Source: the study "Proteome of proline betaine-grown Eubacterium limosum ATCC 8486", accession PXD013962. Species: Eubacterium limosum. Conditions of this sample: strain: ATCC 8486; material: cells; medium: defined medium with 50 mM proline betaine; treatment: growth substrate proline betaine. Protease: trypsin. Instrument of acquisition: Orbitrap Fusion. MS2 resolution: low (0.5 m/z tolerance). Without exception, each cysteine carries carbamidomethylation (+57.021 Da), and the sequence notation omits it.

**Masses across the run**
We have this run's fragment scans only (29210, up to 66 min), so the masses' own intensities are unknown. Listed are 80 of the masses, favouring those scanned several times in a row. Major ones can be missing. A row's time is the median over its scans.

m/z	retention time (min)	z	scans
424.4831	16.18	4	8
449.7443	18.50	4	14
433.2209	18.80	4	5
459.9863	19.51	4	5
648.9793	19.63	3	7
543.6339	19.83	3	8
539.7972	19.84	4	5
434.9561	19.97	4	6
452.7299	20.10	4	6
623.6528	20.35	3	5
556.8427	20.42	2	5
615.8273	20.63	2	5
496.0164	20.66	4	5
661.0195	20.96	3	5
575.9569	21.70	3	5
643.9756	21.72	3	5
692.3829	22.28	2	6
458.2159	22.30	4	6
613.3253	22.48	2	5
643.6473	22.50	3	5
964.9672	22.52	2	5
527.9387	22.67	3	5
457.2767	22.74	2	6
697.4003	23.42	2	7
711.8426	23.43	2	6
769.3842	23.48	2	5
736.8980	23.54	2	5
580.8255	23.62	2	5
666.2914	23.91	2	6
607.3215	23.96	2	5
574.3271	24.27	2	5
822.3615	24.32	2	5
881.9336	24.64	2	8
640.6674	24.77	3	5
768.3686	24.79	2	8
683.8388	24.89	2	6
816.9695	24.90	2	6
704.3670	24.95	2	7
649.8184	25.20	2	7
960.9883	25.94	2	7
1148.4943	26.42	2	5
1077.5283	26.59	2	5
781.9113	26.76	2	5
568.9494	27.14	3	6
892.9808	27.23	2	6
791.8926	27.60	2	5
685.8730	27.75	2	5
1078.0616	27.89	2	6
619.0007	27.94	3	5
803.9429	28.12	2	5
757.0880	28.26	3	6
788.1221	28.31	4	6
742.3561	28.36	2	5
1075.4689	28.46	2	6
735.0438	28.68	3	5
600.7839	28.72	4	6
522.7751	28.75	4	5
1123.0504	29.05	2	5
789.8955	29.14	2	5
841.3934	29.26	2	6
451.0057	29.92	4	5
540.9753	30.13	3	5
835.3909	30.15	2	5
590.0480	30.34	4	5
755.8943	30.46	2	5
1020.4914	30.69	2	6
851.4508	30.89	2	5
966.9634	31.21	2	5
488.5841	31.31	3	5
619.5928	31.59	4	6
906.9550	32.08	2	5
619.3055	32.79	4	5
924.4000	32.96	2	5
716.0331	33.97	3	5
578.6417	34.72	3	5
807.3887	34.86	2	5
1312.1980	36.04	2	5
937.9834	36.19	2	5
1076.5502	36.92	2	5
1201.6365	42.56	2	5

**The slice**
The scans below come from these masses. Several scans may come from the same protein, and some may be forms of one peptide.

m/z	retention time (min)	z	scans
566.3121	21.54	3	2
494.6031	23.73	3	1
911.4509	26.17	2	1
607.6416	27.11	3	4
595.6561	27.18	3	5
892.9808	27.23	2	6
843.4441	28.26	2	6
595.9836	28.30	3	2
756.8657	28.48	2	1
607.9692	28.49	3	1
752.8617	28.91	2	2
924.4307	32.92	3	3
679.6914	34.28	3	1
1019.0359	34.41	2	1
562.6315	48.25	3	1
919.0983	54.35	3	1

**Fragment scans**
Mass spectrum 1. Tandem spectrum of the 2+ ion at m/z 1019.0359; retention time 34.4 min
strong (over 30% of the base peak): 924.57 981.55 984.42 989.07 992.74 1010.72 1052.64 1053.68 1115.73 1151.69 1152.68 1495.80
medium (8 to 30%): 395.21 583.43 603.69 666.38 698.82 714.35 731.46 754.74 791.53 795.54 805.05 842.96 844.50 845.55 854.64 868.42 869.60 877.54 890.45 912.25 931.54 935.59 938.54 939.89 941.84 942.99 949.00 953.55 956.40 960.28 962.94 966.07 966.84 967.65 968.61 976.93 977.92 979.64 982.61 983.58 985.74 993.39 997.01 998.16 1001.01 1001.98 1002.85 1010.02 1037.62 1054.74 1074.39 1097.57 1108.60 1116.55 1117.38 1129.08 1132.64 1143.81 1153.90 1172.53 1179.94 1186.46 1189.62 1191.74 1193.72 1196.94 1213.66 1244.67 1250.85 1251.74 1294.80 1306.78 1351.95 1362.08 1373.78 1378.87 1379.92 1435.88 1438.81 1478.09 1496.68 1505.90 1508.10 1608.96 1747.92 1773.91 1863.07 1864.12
Best match: LTSLDEQVVAHLQALEDR - near certain, 99%
Fragment matches: 714.35 (y6-NH3) | 731.46 (y6) | 754.74 (y13^2) | 844.50 (y7) | 868.42 (b8-H2O or y15^2) | 912.25 (y16^2) | 968.61 (b9-NH3) | 981.55 (y8) | 982.61 (y8 M+1) | 985.74 (b9) | 1010.02 (precursor-H2O^2) | 1052.64 (y9) | 1053.68 (y9 M+1) | 1151.69 (y10) | 1152.68 (y10 M+1) | 1193.72 (b11) | 1250.85 (y11) | 1251.74 (y11 M+1) | 1306.78 (b12) | 1378.87 (y12) | 1379.92 (y12 M+1) | 1505.90 (b14) | 1747.92 (b16) | 1863.07 (b17) | 1864.12 (b17 M+1)

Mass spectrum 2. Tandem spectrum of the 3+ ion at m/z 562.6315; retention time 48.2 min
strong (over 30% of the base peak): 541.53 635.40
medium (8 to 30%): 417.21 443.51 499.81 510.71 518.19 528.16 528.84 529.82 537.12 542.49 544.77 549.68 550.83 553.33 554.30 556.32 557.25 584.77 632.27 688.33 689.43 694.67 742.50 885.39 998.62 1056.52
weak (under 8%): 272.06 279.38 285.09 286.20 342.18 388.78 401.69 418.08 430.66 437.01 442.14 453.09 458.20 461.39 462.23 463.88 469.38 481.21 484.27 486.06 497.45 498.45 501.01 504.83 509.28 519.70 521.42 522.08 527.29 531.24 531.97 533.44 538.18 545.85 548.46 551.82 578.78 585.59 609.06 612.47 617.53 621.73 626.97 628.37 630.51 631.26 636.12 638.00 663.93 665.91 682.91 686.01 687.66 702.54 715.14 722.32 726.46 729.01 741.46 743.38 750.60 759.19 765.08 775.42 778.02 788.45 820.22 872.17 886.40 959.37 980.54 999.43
Best match: VGATADDIAAIGITNQR - near certain, 99%
Fragment matches: 417.21 (y3) | 443.51 (b10^2) | 499.81 (b11^2) | 518.19 (y4) | 528.16 (b12^2) | 528.84 (y10^2) | 584.77 (b13^2) | 631.26 (y5) | 635.40 (b14^2) | 688.33 (y6) | 885.39 (b10) | 886.40 (b10 M+1) | 998.62 (b11) | 999.43 (b11 M+1) | 1056.52 (y10)

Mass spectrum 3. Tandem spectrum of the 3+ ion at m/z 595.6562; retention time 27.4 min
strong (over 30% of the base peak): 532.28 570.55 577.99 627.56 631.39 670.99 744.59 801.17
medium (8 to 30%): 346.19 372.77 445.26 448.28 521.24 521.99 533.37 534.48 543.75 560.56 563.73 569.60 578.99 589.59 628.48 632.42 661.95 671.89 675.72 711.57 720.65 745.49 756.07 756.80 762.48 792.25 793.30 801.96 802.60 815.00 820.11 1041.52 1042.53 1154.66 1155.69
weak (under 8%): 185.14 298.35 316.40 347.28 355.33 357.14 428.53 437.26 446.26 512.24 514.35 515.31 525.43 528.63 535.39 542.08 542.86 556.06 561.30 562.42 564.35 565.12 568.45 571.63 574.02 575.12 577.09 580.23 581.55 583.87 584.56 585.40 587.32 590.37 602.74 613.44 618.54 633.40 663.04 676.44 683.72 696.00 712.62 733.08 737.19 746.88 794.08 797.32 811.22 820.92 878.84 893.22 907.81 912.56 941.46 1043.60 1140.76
Best match: AILFNHESEIVSVAQK - near certain, 99%
Fragment matches: 185.14 (b2) | 298.35 (b3) | 346.19 (y3) | 372.77 (y7^2) | 437.26 (y8^2) | 445.26 (y4 or b4) | 514.35 (y5-H2O) | 521.24 (b9^2) | 532.28 (y5) | 533.37 (y5 M+1) | 577.99 (b10^2) | 613.44 (y6-H2O) | 627.56 (b11^2) | 631.39 (y6) | 632.42 (y6 M+1) | 661.95 (b12-H2O^2 or y12-H2O^2) | 670.99 (y12^2 or b12^2) | 711.57 (b13-H2O^2) | 720.65 (b13^2) | 744.59 (y13^2 or y7) | 756.07 (b14^2) | 801.17 (y14^2) | 820.11 (b15^2) | 912.56 (b8) | 1041.52 (b9) | 1154.66 (b10) | 1155.69 (b10 M+1)

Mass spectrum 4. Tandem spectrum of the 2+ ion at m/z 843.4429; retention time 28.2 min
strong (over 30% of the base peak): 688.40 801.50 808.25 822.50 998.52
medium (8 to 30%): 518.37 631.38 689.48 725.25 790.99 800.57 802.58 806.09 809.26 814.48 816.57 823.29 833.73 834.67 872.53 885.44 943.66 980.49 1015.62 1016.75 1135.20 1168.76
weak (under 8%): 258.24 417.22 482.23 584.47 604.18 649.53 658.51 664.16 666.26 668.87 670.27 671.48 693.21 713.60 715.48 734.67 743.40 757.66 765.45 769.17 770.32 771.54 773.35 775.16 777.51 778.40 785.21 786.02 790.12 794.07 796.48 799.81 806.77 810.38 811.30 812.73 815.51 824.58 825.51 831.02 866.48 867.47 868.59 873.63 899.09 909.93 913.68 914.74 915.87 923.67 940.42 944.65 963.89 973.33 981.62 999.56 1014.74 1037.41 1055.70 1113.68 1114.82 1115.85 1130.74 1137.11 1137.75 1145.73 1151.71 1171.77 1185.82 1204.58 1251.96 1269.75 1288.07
Same neutral mass as scan 2, in a different charge state, but 20 min earlier. Shared peaks include scan 2's b10, b11, y3, y4, y5 and y6.
Best match: VGATADDIAAIGITNQR - near certain, 99%
Fragment matches: 417.22 (y3) | 518.37 (y4) | 631.38 (y5) | 688.40 (y6) | 689.48 (y6 M+1) | 743.40 (b8) | 796.48 (b9-H2O) | 801.50 (y7) | 802.58 (y7 M+1) | 814.48 (b9) | 834.67 (precursor-H2O^2) | 867.47 (b10-H2O) | 868.59 (b10-H2O M+1) | 872.53 (y8) | 873.63 (y8 M+1) | 885.44 (b10) | 943.66 (y9) | 944.65 (y9 M+1) | 980.49 (b11-H2O) | 981.62 (b11-H2O M+1) | 998.52 (b11) | 999.56 (b11 M+1) | 1055.70 (b12) | 1168.76 (b13) | 1171.77 (y11)

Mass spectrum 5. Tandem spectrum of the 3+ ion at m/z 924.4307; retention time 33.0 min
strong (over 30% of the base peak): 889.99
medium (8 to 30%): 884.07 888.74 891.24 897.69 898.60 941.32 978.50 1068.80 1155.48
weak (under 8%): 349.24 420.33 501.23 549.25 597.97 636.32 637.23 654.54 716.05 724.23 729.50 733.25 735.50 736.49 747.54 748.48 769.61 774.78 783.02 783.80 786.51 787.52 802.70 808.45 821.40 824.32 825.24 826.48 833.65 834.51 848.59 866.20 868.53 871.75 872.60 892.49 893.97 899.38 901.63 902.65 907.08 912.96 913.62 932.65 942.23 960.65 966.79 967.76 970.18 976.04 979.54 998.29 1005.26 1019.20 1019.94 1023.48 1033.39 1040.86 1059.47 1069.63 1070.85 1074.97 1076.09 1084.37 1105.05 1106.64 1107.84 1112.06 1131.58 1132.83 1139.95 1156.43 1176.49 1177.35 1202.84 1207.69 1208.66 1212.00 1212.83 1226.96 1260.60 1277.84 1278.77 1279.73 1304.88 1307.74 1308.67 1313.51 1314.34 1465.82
Best match: PGWVEHDPM(ox)EIWATQSGVVSEAMAK - near certain, 98%
Fragment matches: 420.33 (y4) | 636.32 (y6) | 637.23 (y6 M+1) | 735.50 (y7) | 736.49 (y7 M+1) | 747.54 (b12^2) | 783.02 (b13^2) | 821.40 (b7) | 833.65 (b14^2) | 888.74 (b15-H2O^2) | 891.24 (y9) | 897.69 (b15^2) | 941.32 (b16^2) | 976.04 (y18^2) | 978.50 (y10) | 979.54 (y10 M+1) | 1019.20 (b18^2) | 1068.80 (b19^2) | 1106.64 (y11) | 1112.06 (b20^2) | 1207.69 (y12) | 1208.66 (y12 M+1) | 1277.84 (b23^2) | 1278.77 (y13) | 1279.73 (y13 M+1) | 1307.74 (b11) | 1308.67 (b11 M+1)

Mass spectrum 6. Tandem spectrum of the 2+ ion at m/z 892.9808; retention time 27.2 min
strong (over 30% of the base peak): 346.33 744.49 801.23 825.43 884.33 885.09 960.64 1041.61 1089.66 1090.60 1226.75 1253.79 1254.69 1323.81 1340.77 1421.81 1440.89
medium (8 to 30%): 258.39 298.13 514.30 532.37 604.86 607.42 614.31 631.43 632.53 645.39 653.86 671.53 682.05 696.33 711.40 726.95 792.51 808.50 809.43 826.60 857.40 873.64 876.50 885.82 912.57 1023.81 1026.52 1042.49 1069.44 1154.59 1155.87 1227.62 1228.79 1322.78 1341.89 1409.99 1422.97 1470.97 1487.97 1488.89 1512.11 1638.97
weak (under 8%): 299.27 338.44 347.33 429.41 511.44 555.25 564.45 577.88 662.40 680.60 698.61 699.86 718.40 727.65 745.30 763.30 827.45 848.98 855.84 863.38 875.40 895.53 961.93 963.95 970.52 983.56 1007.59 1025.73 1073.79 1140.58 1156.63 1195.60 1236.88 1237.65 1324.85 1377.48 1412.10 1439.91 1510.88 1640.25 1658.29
Same neutral mass as scan 3, in a different charge state and at about the same time. Recurring here: that scan's b8, b9, b10, b10^2, y3, y5, y6 and y14^2.
Best match: AILFNHESEIVSVAQK - near certain, 99%
Fragment matches: 346.33 (y3) | 514.30 (y5-H2O) | 532.37 (y5) | 577.88 (b10^2) | 604.86 (y11-H2O^2) | 631.43 (y6) | 632.53 (y6 M+1) | 696.33 (b6) | 744.49 (y7 or y13^2) | 801.23 (y14^2) | 808.50 (b7-NH3) | 825.43 (b7) | 826.60 (b7 M+1) | 873.64 (y8) | 884.33 (precursor-H2O^2) | 895.53 (b8-NH3) | 912.57 (b8) | 960.64 (y9) | 1041.61 (b9) | 1042.49 (b9 M+1) | 1089.66 (y10) | 1090.60 (y10 M+1) | 1154.59 (b10) | 1226.75 (y11) | 1227.62 (y11 M+1) | 1253.79 (b11) | 1254.69 (b11 M+1) | 1322.78 (b12-H2O or y12-H2O) | 1340.77 (y12) | 1341.89 (y12 M+1) | 1421.81 (b13-H2O) | 1422.97 (b13-H2O M+1) | 1439.91 (b13) | 1487.97 (y13) | 1488.89 (y13 M+1) | 1510.88 (b14) | 1638.97 (b15)

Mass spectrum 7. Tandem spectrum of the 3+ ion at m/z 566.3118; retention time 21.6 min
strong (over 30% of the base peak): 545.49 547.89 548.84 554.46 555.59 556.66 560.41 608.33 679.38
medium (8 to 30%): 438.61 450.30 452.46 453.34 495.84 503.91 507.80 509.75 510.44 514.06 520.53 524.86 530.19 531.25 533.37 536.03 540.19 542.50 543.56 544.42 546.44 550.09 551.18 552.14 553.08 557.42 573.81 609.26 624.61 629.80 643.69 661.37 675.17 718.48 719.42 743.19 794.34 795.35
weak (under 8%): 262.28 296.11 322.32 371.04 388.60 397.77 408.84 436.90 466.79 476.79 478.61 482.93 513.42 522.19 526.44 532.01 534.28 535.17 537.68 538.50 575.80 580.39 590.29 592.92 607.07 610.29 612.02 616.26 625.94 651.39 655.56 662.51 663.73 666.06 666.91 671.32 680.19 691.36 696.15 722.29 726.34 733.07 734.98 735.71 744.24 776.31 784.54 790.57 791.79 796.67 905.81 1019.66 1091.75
Best match: SKKYVLALDAGTTSSR - near certain, 99%
Fragment matches: 262.28 (y2) | 397.77 (y8^2) | 450.30 (y4) | 452.46 (b8^2) | 509.75 (b9^2) | 545.49 (b10^2) | 551.18 (y5) | 552.14 (y5 M+1) | 560.41 (precursor-H2O^3) | 573.81 (b11^2) | 590.29 (y6-H2O) | 608.33 (y6) | 609.26 (y6 M+1) | 624.61 (b12^2) | 661.37 (y7-H2O) | 662.51 (y7-H2O M+1) | 675.17 (b13^2) | 679.38 (y7) | 680.19 (y7 M+1) | 718.48 (b14^2) | 790.57 (b7) | 794.34 (y8) | 795.35 (y8 M+1)

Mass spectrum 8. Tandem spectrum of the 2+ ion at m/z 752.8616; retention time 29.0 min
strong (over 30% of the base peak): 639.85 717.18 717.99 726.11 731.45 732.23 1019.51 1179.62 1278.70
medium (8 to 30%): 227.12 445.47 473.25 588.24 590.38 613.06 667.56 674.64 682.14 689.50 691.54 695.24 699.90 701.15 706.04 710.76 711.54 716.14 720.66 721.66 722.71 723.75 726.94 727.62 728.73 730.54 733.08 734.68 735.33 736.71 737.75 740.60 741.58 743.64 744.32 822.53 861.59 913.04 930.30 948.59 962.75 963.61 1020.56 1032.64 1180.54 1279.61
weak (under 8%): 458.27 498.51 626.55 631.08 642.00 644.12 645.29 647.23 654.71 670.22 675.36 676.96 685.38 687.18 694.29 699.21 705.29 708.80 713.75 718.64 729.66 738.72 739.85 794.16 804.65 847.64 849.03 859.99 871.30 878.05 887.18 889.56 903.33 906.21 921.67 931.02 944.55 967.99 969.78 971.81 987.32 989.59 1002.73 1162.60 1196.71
Best match: ILVCGTCLDYYK - near certain, 99%
Fragment matches: 227.12 (b2) | 458.27 (a4) | 473.25 (y3) | 588.24 (y4) | 590.38 (y9^2) | 626.55 (b6-H2O) | 639.85 (y10^2) | 804.65 (b7) | 861.59 (y6) | 889.56 (a8) | 944.55 (y7-H2O) | 962.75 (y7) | 1019.51 (y8) | 1020.56 (y8 M+1) | 1032.64 (b9) | 1162.60 (y9-NH3) | 1179.62 (y9) | 1180.54 (y9 M+1) | 1278.70 (y10) | 1279.61 (y10 M+1)

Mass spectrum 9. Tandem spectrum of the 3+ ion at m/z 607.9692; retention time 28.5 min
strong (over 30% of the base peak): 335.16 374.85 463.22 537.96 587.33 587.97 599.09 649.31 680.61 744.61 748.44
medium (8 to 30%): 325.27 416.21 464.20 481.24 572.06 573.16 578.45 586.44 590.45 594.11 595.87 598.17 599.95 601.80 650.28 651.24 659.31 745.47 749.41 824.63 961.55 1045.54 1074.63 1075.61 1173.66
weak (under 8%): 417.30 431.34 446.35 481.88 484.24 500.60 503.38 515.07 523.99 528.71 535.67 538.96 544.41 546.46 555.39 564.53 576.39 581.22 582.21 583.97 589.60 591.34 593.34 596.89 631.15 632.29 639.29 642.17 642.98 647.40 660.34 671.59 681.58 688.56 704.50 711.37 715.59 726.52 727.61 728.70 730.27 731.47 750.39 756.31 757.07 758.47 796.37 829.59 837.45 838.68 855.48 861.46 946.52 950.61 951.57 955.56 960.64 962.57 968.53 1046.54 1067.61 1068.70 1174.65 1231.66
Best match: KTGEPVYN(deam)AIVWQCR - likely, 80%
Fragment matches: 325.27 (y4^2) | 335.16 (y2) | 374.85 (y5^2) | 416.21 (b4) | 417.30 (b4 M+1) | 463.22 (y3) | 464.20 (y3 M+1) | 481.24 (b9^2) | 537.96 (b10^2) | 578.45 (b11-H2O^2) | 587.33 (b11^2) | 632.29 (y4-NH3) | 649.31 (y4) | 650.28 (y4 M+1) | 680.61 (b12^2) | 744.61 (b13^2) | 748.44 (y5) | 749.41 (y5 M+1) | 824.63 (b14^2) | 861.46 (y6) | 961.55 (b9) | 962.57 (b9 M+1) | 1074.63 (b10) | 1075.61 (b10 M+1) | 1173.66 (b11) | 1174.65 (b11 M+1)

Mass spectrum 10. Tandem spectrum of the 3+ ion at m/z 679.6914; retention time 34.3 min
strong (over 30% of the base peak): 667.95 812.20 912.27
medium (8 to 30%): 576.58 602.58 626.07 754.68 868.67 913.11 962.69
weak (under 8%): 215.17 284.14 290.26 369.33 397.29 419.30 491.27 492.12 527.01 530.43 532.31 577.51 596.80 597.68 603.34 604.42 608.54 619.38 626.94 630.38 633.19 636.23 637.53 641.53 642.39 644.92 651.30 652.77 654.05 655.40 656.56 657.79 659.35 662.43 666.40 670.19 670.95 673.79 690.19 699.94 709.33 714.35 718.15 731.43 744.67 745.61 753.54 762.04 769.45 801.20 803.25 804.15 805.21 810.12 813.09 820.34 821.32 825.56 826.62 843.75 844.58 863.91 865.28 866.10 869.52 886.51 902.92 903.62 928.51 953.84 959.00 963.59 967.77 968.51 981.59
Same neutral mass as scan 1, at another charge and at about the same time. Shared peaks include scan 1's y6, y13^2 and y16^2.
Best match: LTSLDEQVVAHLQALEDR - near certain, 99%
Fragment matches: 215.17 (b2) | 527.01 (y9^2) | 532.31 (y4) | 576.58 (y10^2) | 602.58 (y16-H2O^3) | 626.07 (y11^2) | 654.05 (b12^2) | 659.35 (b6) | 718.15 (b13^2) | 731.43 (y6) | 753.54 (b14^2) | 754.68 (y13^2) | 812.20 (y14^2) | 868.67 (y15^2) | 912.27 (y16^2) | 962.69 (y17^2)

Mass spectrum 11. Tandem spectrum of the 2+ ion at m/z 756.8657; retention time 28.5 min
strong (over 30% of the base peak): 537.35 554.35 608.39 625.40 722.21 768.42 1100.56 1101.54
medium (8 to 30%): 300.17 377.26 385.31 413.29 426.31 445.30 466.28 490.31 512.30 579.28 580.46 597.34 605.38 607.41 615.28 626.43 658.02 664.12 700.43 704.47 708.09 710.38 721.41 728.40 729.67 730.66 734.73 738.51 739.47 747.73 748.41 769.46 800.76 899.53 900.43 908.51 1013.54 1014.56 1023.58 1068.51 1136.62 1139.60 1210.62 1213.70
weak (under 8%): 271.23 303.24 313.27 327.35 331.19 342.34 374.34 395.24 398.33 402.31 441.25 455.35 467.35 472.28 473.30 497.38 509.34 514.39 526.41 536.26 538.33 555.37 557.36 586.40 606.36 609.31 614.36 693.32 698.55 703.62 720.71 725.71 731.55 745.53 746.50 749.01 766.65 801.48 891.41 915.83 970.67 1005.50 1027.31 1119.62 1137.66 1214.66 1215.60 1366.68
Best match: IGEISNMYDITEK - likely, 70% / LGEISNMYDITEK - long shot, 30%
Fragment matches (top candidate): 300.17 (b3) | 377.26 (y3) | 385.31 (a4) | 395.24 (b4-H2O) | 413.29 (b4) | 473.30 (y4-NH3) | 490.31 (y4) | 586.40 (a6) | 597.34 (b6-NH3) | 605.38 (y5) | 606.36 (y5 M+1) | 607.41 (y10^2) | 614.36 (b6) | 700.43 (y12^2) | 728.40 (b7-NH3) | 745.53 (b7) | 746.50 (b7 M+1) | 768.42 (y6) | 769.46 (y6 M+1) | 891.41 (b8-NH3) | 899.53 (y7) | 900.43 (y7 M+1) | 908.51 (b8) | 1005.50 (b9-H2O) | 1013.54 (y8) | 1014.56 (y8 M+1) | 1023.58 (b9) | 1100.56 (y9) | 1101.54 (y9 M+1) | 1119.62 (b10-NH3) | 1136.62 (b10) | 1137.66 (b10 M+1) | 1213.70 (y10) | 1214.66 (y10 M+1) | 1366.68 (b12)

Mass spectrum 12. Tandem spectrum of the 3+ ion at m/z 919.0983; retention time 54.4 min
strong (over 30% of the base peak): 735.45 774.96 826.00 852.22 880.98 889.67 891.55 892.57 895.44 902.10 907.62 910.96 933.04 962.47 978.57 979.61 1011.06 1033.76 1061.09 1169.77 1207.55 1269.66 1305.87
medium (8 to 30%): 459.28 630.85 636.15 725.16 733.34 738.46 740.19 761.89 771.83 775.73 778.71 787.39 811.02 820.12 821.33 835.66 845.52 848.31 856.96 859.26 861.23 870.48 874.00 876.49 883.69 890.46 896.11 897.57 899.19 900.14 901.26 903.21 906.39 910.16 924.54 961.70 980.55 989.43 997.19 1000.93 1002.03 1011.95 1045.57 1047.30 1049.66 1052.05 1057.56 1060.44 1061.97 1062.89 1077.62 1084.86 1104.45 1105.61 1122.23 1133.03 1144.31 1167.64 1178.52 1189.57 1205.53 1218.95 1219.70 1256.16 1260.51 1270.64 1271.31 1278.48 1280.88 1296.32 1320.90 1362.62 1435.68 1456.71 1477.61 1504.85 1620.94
Against scan 5, this peptide measures about 16.00 Da lighter. The peaks in common include that scan's b7, y7, y9, y10 and y12. Shifted by that mass, divided by the ion's charge: scan 5's b13^2 to 774.96, b15^2 to 889.67, b16^2 to 933.04, b18^2 to 1011.06, b20^2 to 1104.45.
Best match: PGWVEHDPMEIWATQSGVVSEAMAK - near certain, 99%
Fragment matches: 735.45 (y7) | 774.96 (b13^2) | 821.33 (b7) | 889.67 (b15^2) | 891.55 (y9) | 933.04 (b16^2) | 961.70 (b17^2) | 978.57 (y10) | 1011.06 (b18^2) | 1049.66 (b9) | 1104.45 (b20^2) | 1178.52 (b10) | 1207.55 (y12) | 1269.66 (b23^2) | 1477.61 (b12)

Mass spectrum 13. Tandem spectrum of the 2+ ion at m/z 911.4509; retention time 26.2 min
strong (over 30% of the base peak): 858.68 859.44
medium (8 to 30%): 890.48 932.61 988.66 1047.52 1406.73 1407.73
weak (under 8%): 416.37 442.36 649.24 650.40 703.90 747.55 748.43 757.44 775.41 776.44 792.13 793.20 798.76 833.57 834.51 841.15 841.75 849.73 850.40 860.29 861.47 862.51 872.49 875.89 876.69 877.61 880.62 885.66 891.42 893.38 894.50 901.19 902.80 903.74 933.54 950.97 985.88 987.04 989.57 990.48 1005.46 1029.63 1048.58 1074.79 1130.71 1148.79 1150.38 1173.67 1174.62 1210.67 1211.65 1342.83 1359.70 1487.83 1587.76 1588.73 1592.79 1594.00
Best match: KTGEPVYN(deam)AIVWQCR - near certain, 99%
Fragment matches: 649.24 (y4) | 650.40 (y4 M+1) | 703.90 (y11^2) | 748.43 (y5) | 775.41 (b7) | 776.44 (b7 M+1) | 861.47 (y6) | 872.49 (b8-H2O) | 890.48 (b8) | 891.42 (b8 M+1) | 932.61 (y7) | 1047.52 (y8) | 1048.58 (y8 M+1) | 1173.67 (b11) | 1174.62 (b11 M+1) | 1210.67 (y9) | 1211.65 (y9 M+1) | 1359.70 (b12) | 1406.73 (y11) | 1407.73 (y11 M+1) | 1487.83 (b13)

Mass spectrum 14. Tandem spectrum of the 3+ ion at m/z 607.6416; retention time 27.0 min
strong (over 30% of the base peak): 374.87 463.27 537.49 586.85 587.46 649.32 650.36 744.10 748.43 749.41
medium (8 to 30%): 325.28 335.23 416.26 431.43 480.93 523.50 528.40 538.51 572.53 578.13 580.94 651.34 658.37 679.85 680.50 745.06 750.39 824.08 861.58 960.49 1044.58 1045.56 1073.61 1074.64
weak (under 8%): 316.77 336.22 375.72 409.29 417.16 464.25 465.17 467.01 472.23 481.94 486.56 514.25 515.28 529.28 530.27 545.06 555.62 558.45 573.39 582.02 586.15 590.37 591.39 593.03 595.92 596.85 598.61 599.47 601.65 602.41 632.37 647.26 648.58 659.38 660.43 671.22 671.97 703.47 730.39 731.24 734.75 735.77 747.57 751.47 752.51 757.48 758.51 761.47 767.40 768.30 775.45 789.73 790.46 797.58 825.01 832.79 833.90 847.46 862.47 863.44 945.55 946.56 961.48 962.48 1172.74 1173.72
Against scan 13, this peptide measures about 0.98 Da lighter. The peaks in common include that scan's b7, y4, y5, y6 and y11^2.
Best match: KTGEPVYNAIVWQCR - near certain, 98%
Fragment matches: 325.28 (y4^2) | 335.23 (y2) | 374.87 (y5^2) | 416.26 (b4) | 417.16 (b4 M+1) | 431.43 (y6^2) | 463.27 (y3) | 464.25 (y3 M+1) | 480.93 (b9^2) | 528.40 (b10-H2O^2) | 537.49 (b10^2) | 586.85 (b11^2) | 649.32 (y4) | 650.36 (y4 M+1) | 679.85 (b12^2) | 703.47 (y11^2) | 730.39 (y5-H2O) | 744.10 (b13^2) | 748.43 (y5) | 749.41 (y5 M+1) | 775.45 (b7) | 824.08 (b14^2) | 861.58 (y6) | 862.47 (y6 M+1) | 960.49 (b9) | 961.48 (b9 M+1) | 1073.61 (b10) | 1074.64 (b10 M+1) | 1172.74 (b11) | 1173.72 (b11 M+1)

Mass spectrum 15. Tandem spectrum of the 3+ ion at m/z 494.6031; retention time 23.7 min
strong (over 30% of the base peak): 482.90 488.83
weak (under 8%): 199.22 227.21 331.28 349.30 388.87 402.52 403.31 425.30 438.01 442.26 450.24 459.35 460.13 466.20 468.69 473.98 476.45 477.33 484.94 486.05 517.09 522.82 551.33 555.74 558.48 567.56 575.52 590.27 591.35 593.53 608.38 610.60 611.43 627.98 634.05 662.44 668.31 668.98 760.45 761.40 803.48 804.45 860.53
Against scan 7, the neutral mass is about 215.13 Da lighter. Recurring here: scan 7's y4. Moved by the same mass, divided by the ion's charge: that scan's b10^2 to 438.01 (b8^2 here), b12^2 to 517.09 (b10^2 here), b13^2 to 567.56 (b11^2 here).
Best match: KYVLALDAGTTSSR - near certain, 99%
Fragment matches: 438.01 (b8^2) | 450.24 (y4) | 488.83 (precursor-H2O^3) | 517.09 (b10^2) | 567.56 (b11^2)

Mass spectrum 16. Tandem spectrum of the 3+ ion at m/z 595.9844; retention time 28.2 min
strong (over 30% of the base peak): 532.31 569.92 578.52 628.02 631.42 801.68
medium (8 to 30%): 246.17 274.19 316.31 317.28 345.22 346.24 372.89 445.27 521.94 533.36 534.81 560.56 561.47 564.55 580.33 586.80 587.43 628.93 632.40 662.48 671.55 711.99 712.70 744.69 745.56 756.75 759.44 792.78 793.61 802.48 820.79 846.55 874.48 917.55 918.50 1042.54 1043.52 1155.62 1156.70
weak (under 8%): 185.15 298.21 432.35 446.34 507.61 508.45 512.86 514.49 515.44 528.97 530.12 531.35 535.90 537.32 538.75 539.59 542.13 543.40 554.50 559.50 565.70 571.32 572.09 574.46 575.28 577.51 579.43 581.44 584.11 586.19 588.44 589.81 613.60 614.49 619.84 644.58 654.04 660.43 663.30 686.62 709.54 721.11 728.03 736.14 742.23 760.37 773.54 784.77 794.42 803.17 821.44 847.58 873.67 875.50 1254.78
Compared with scan 6, the neutral mass is about 0.98 Da heavier. Recurring here: that scan's y3, y5, y6, y8 and y14^2.
Best match: AILFN(deam)HESEIVSVAQK - likely, 80%
Fragment matches: 185.15 (b2) | 298.21 (b3) | 316.31 (y6^2) | 346.24 (y3) | 372.89 (y7^2) | 445.27 (y4) | 446.34 (y4 M+1) | 521.94 (b9^2) | 532.31 (y5) | 533.36 (y5 M+1) | 534.81 (y14^3) | 578.52 (b10^2) | 628.02 (b11^2) | 631.42 (y6) | 632.40 (y6 M+1) | 662.48 (b12-H2O^2 or y12-H2O^2) | 671.55 (y12^2 or b12^2) | 711.99 (b13-H2O^2) | 721.11 (b13^2) | 744.69 (y7 or y13^2) | 756.75 (b14^2) | 801.68 (y14^2) | 820.79 (b15^2) | 873.67 (y8) | 1042.54 (b9) | 1043.52 (b9 M+1) | 1155.62 (b10) | 1156.70 (b10 M+1) | 1254.78 (b11)

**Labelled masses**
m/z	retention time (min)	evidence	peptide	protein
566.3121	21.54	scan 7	SKKYVLALDAGTTSSR	glpK
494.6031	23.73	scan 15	KYVLALDAGTTSSR	glpK
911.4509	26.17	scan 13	KTGEPVYN(deam)AIVWQCR	glpK
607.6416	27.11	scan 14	KTGEPVYNAIVWQCR	glpK
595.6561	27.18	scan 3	AILFNHESEIVSVAQK	glpK
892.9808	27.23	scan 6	AILFNHESEIVSVAQK	glpK
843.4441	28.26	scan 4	VGATADDIAAIGITNQR	glpK
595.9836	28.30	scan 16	AILFN(deam)HESEIVSVAQK (uncertain)	glpK, if the peptide is right
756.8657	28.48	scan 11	IGEISNMYDITEK (I or L uncertain)	Selenium metabolism protein (A0AAC9QXB4)
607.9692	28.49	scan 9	KTGEPVYN(deam)AIVWQCR (uncertain)	glpK, if the peptide is right
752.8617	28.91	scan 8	ILVCGTCLDYYK	Selenium metabolism protein (A0AAC9QXB4)
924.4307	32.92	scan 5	PGWVEHDPM(ox)EIWATQSGVVSEAMAK	glpK
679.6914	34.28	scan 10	LTSLDEQVVAHLQALEDR	Selenium metabolism protein (A0AAC9QXB4)
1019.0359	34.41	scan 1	LTSLDEQVVAHLQALEDR	Selenium metabolism protein (A0AAC9QXB4)
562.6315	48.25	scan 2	VGATADDIAAIGITNQR	glpK
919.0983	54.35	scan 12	PGWVEHDPMEIWATQSGVVSEAMAK	glpK

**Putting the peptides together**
- Scans 1, 8, 10 and 11: 3 peptides of Selenium metabolism protein (B2M23_18795, A0AAC9QXB4). These scans cover residues 142-159, 163-174 and 181-193 of its 203 residues.
- Scans 2, 3, 4, 5, 6, 7, 12, 13, 14 and 15: 6 peptides of Glycerol kinase (glpK, A0AAC9W3D5). These scans cover residues 2-33, 42-83 and 92-106 of its 498 residues. Scans 9 and 16 may belong here too.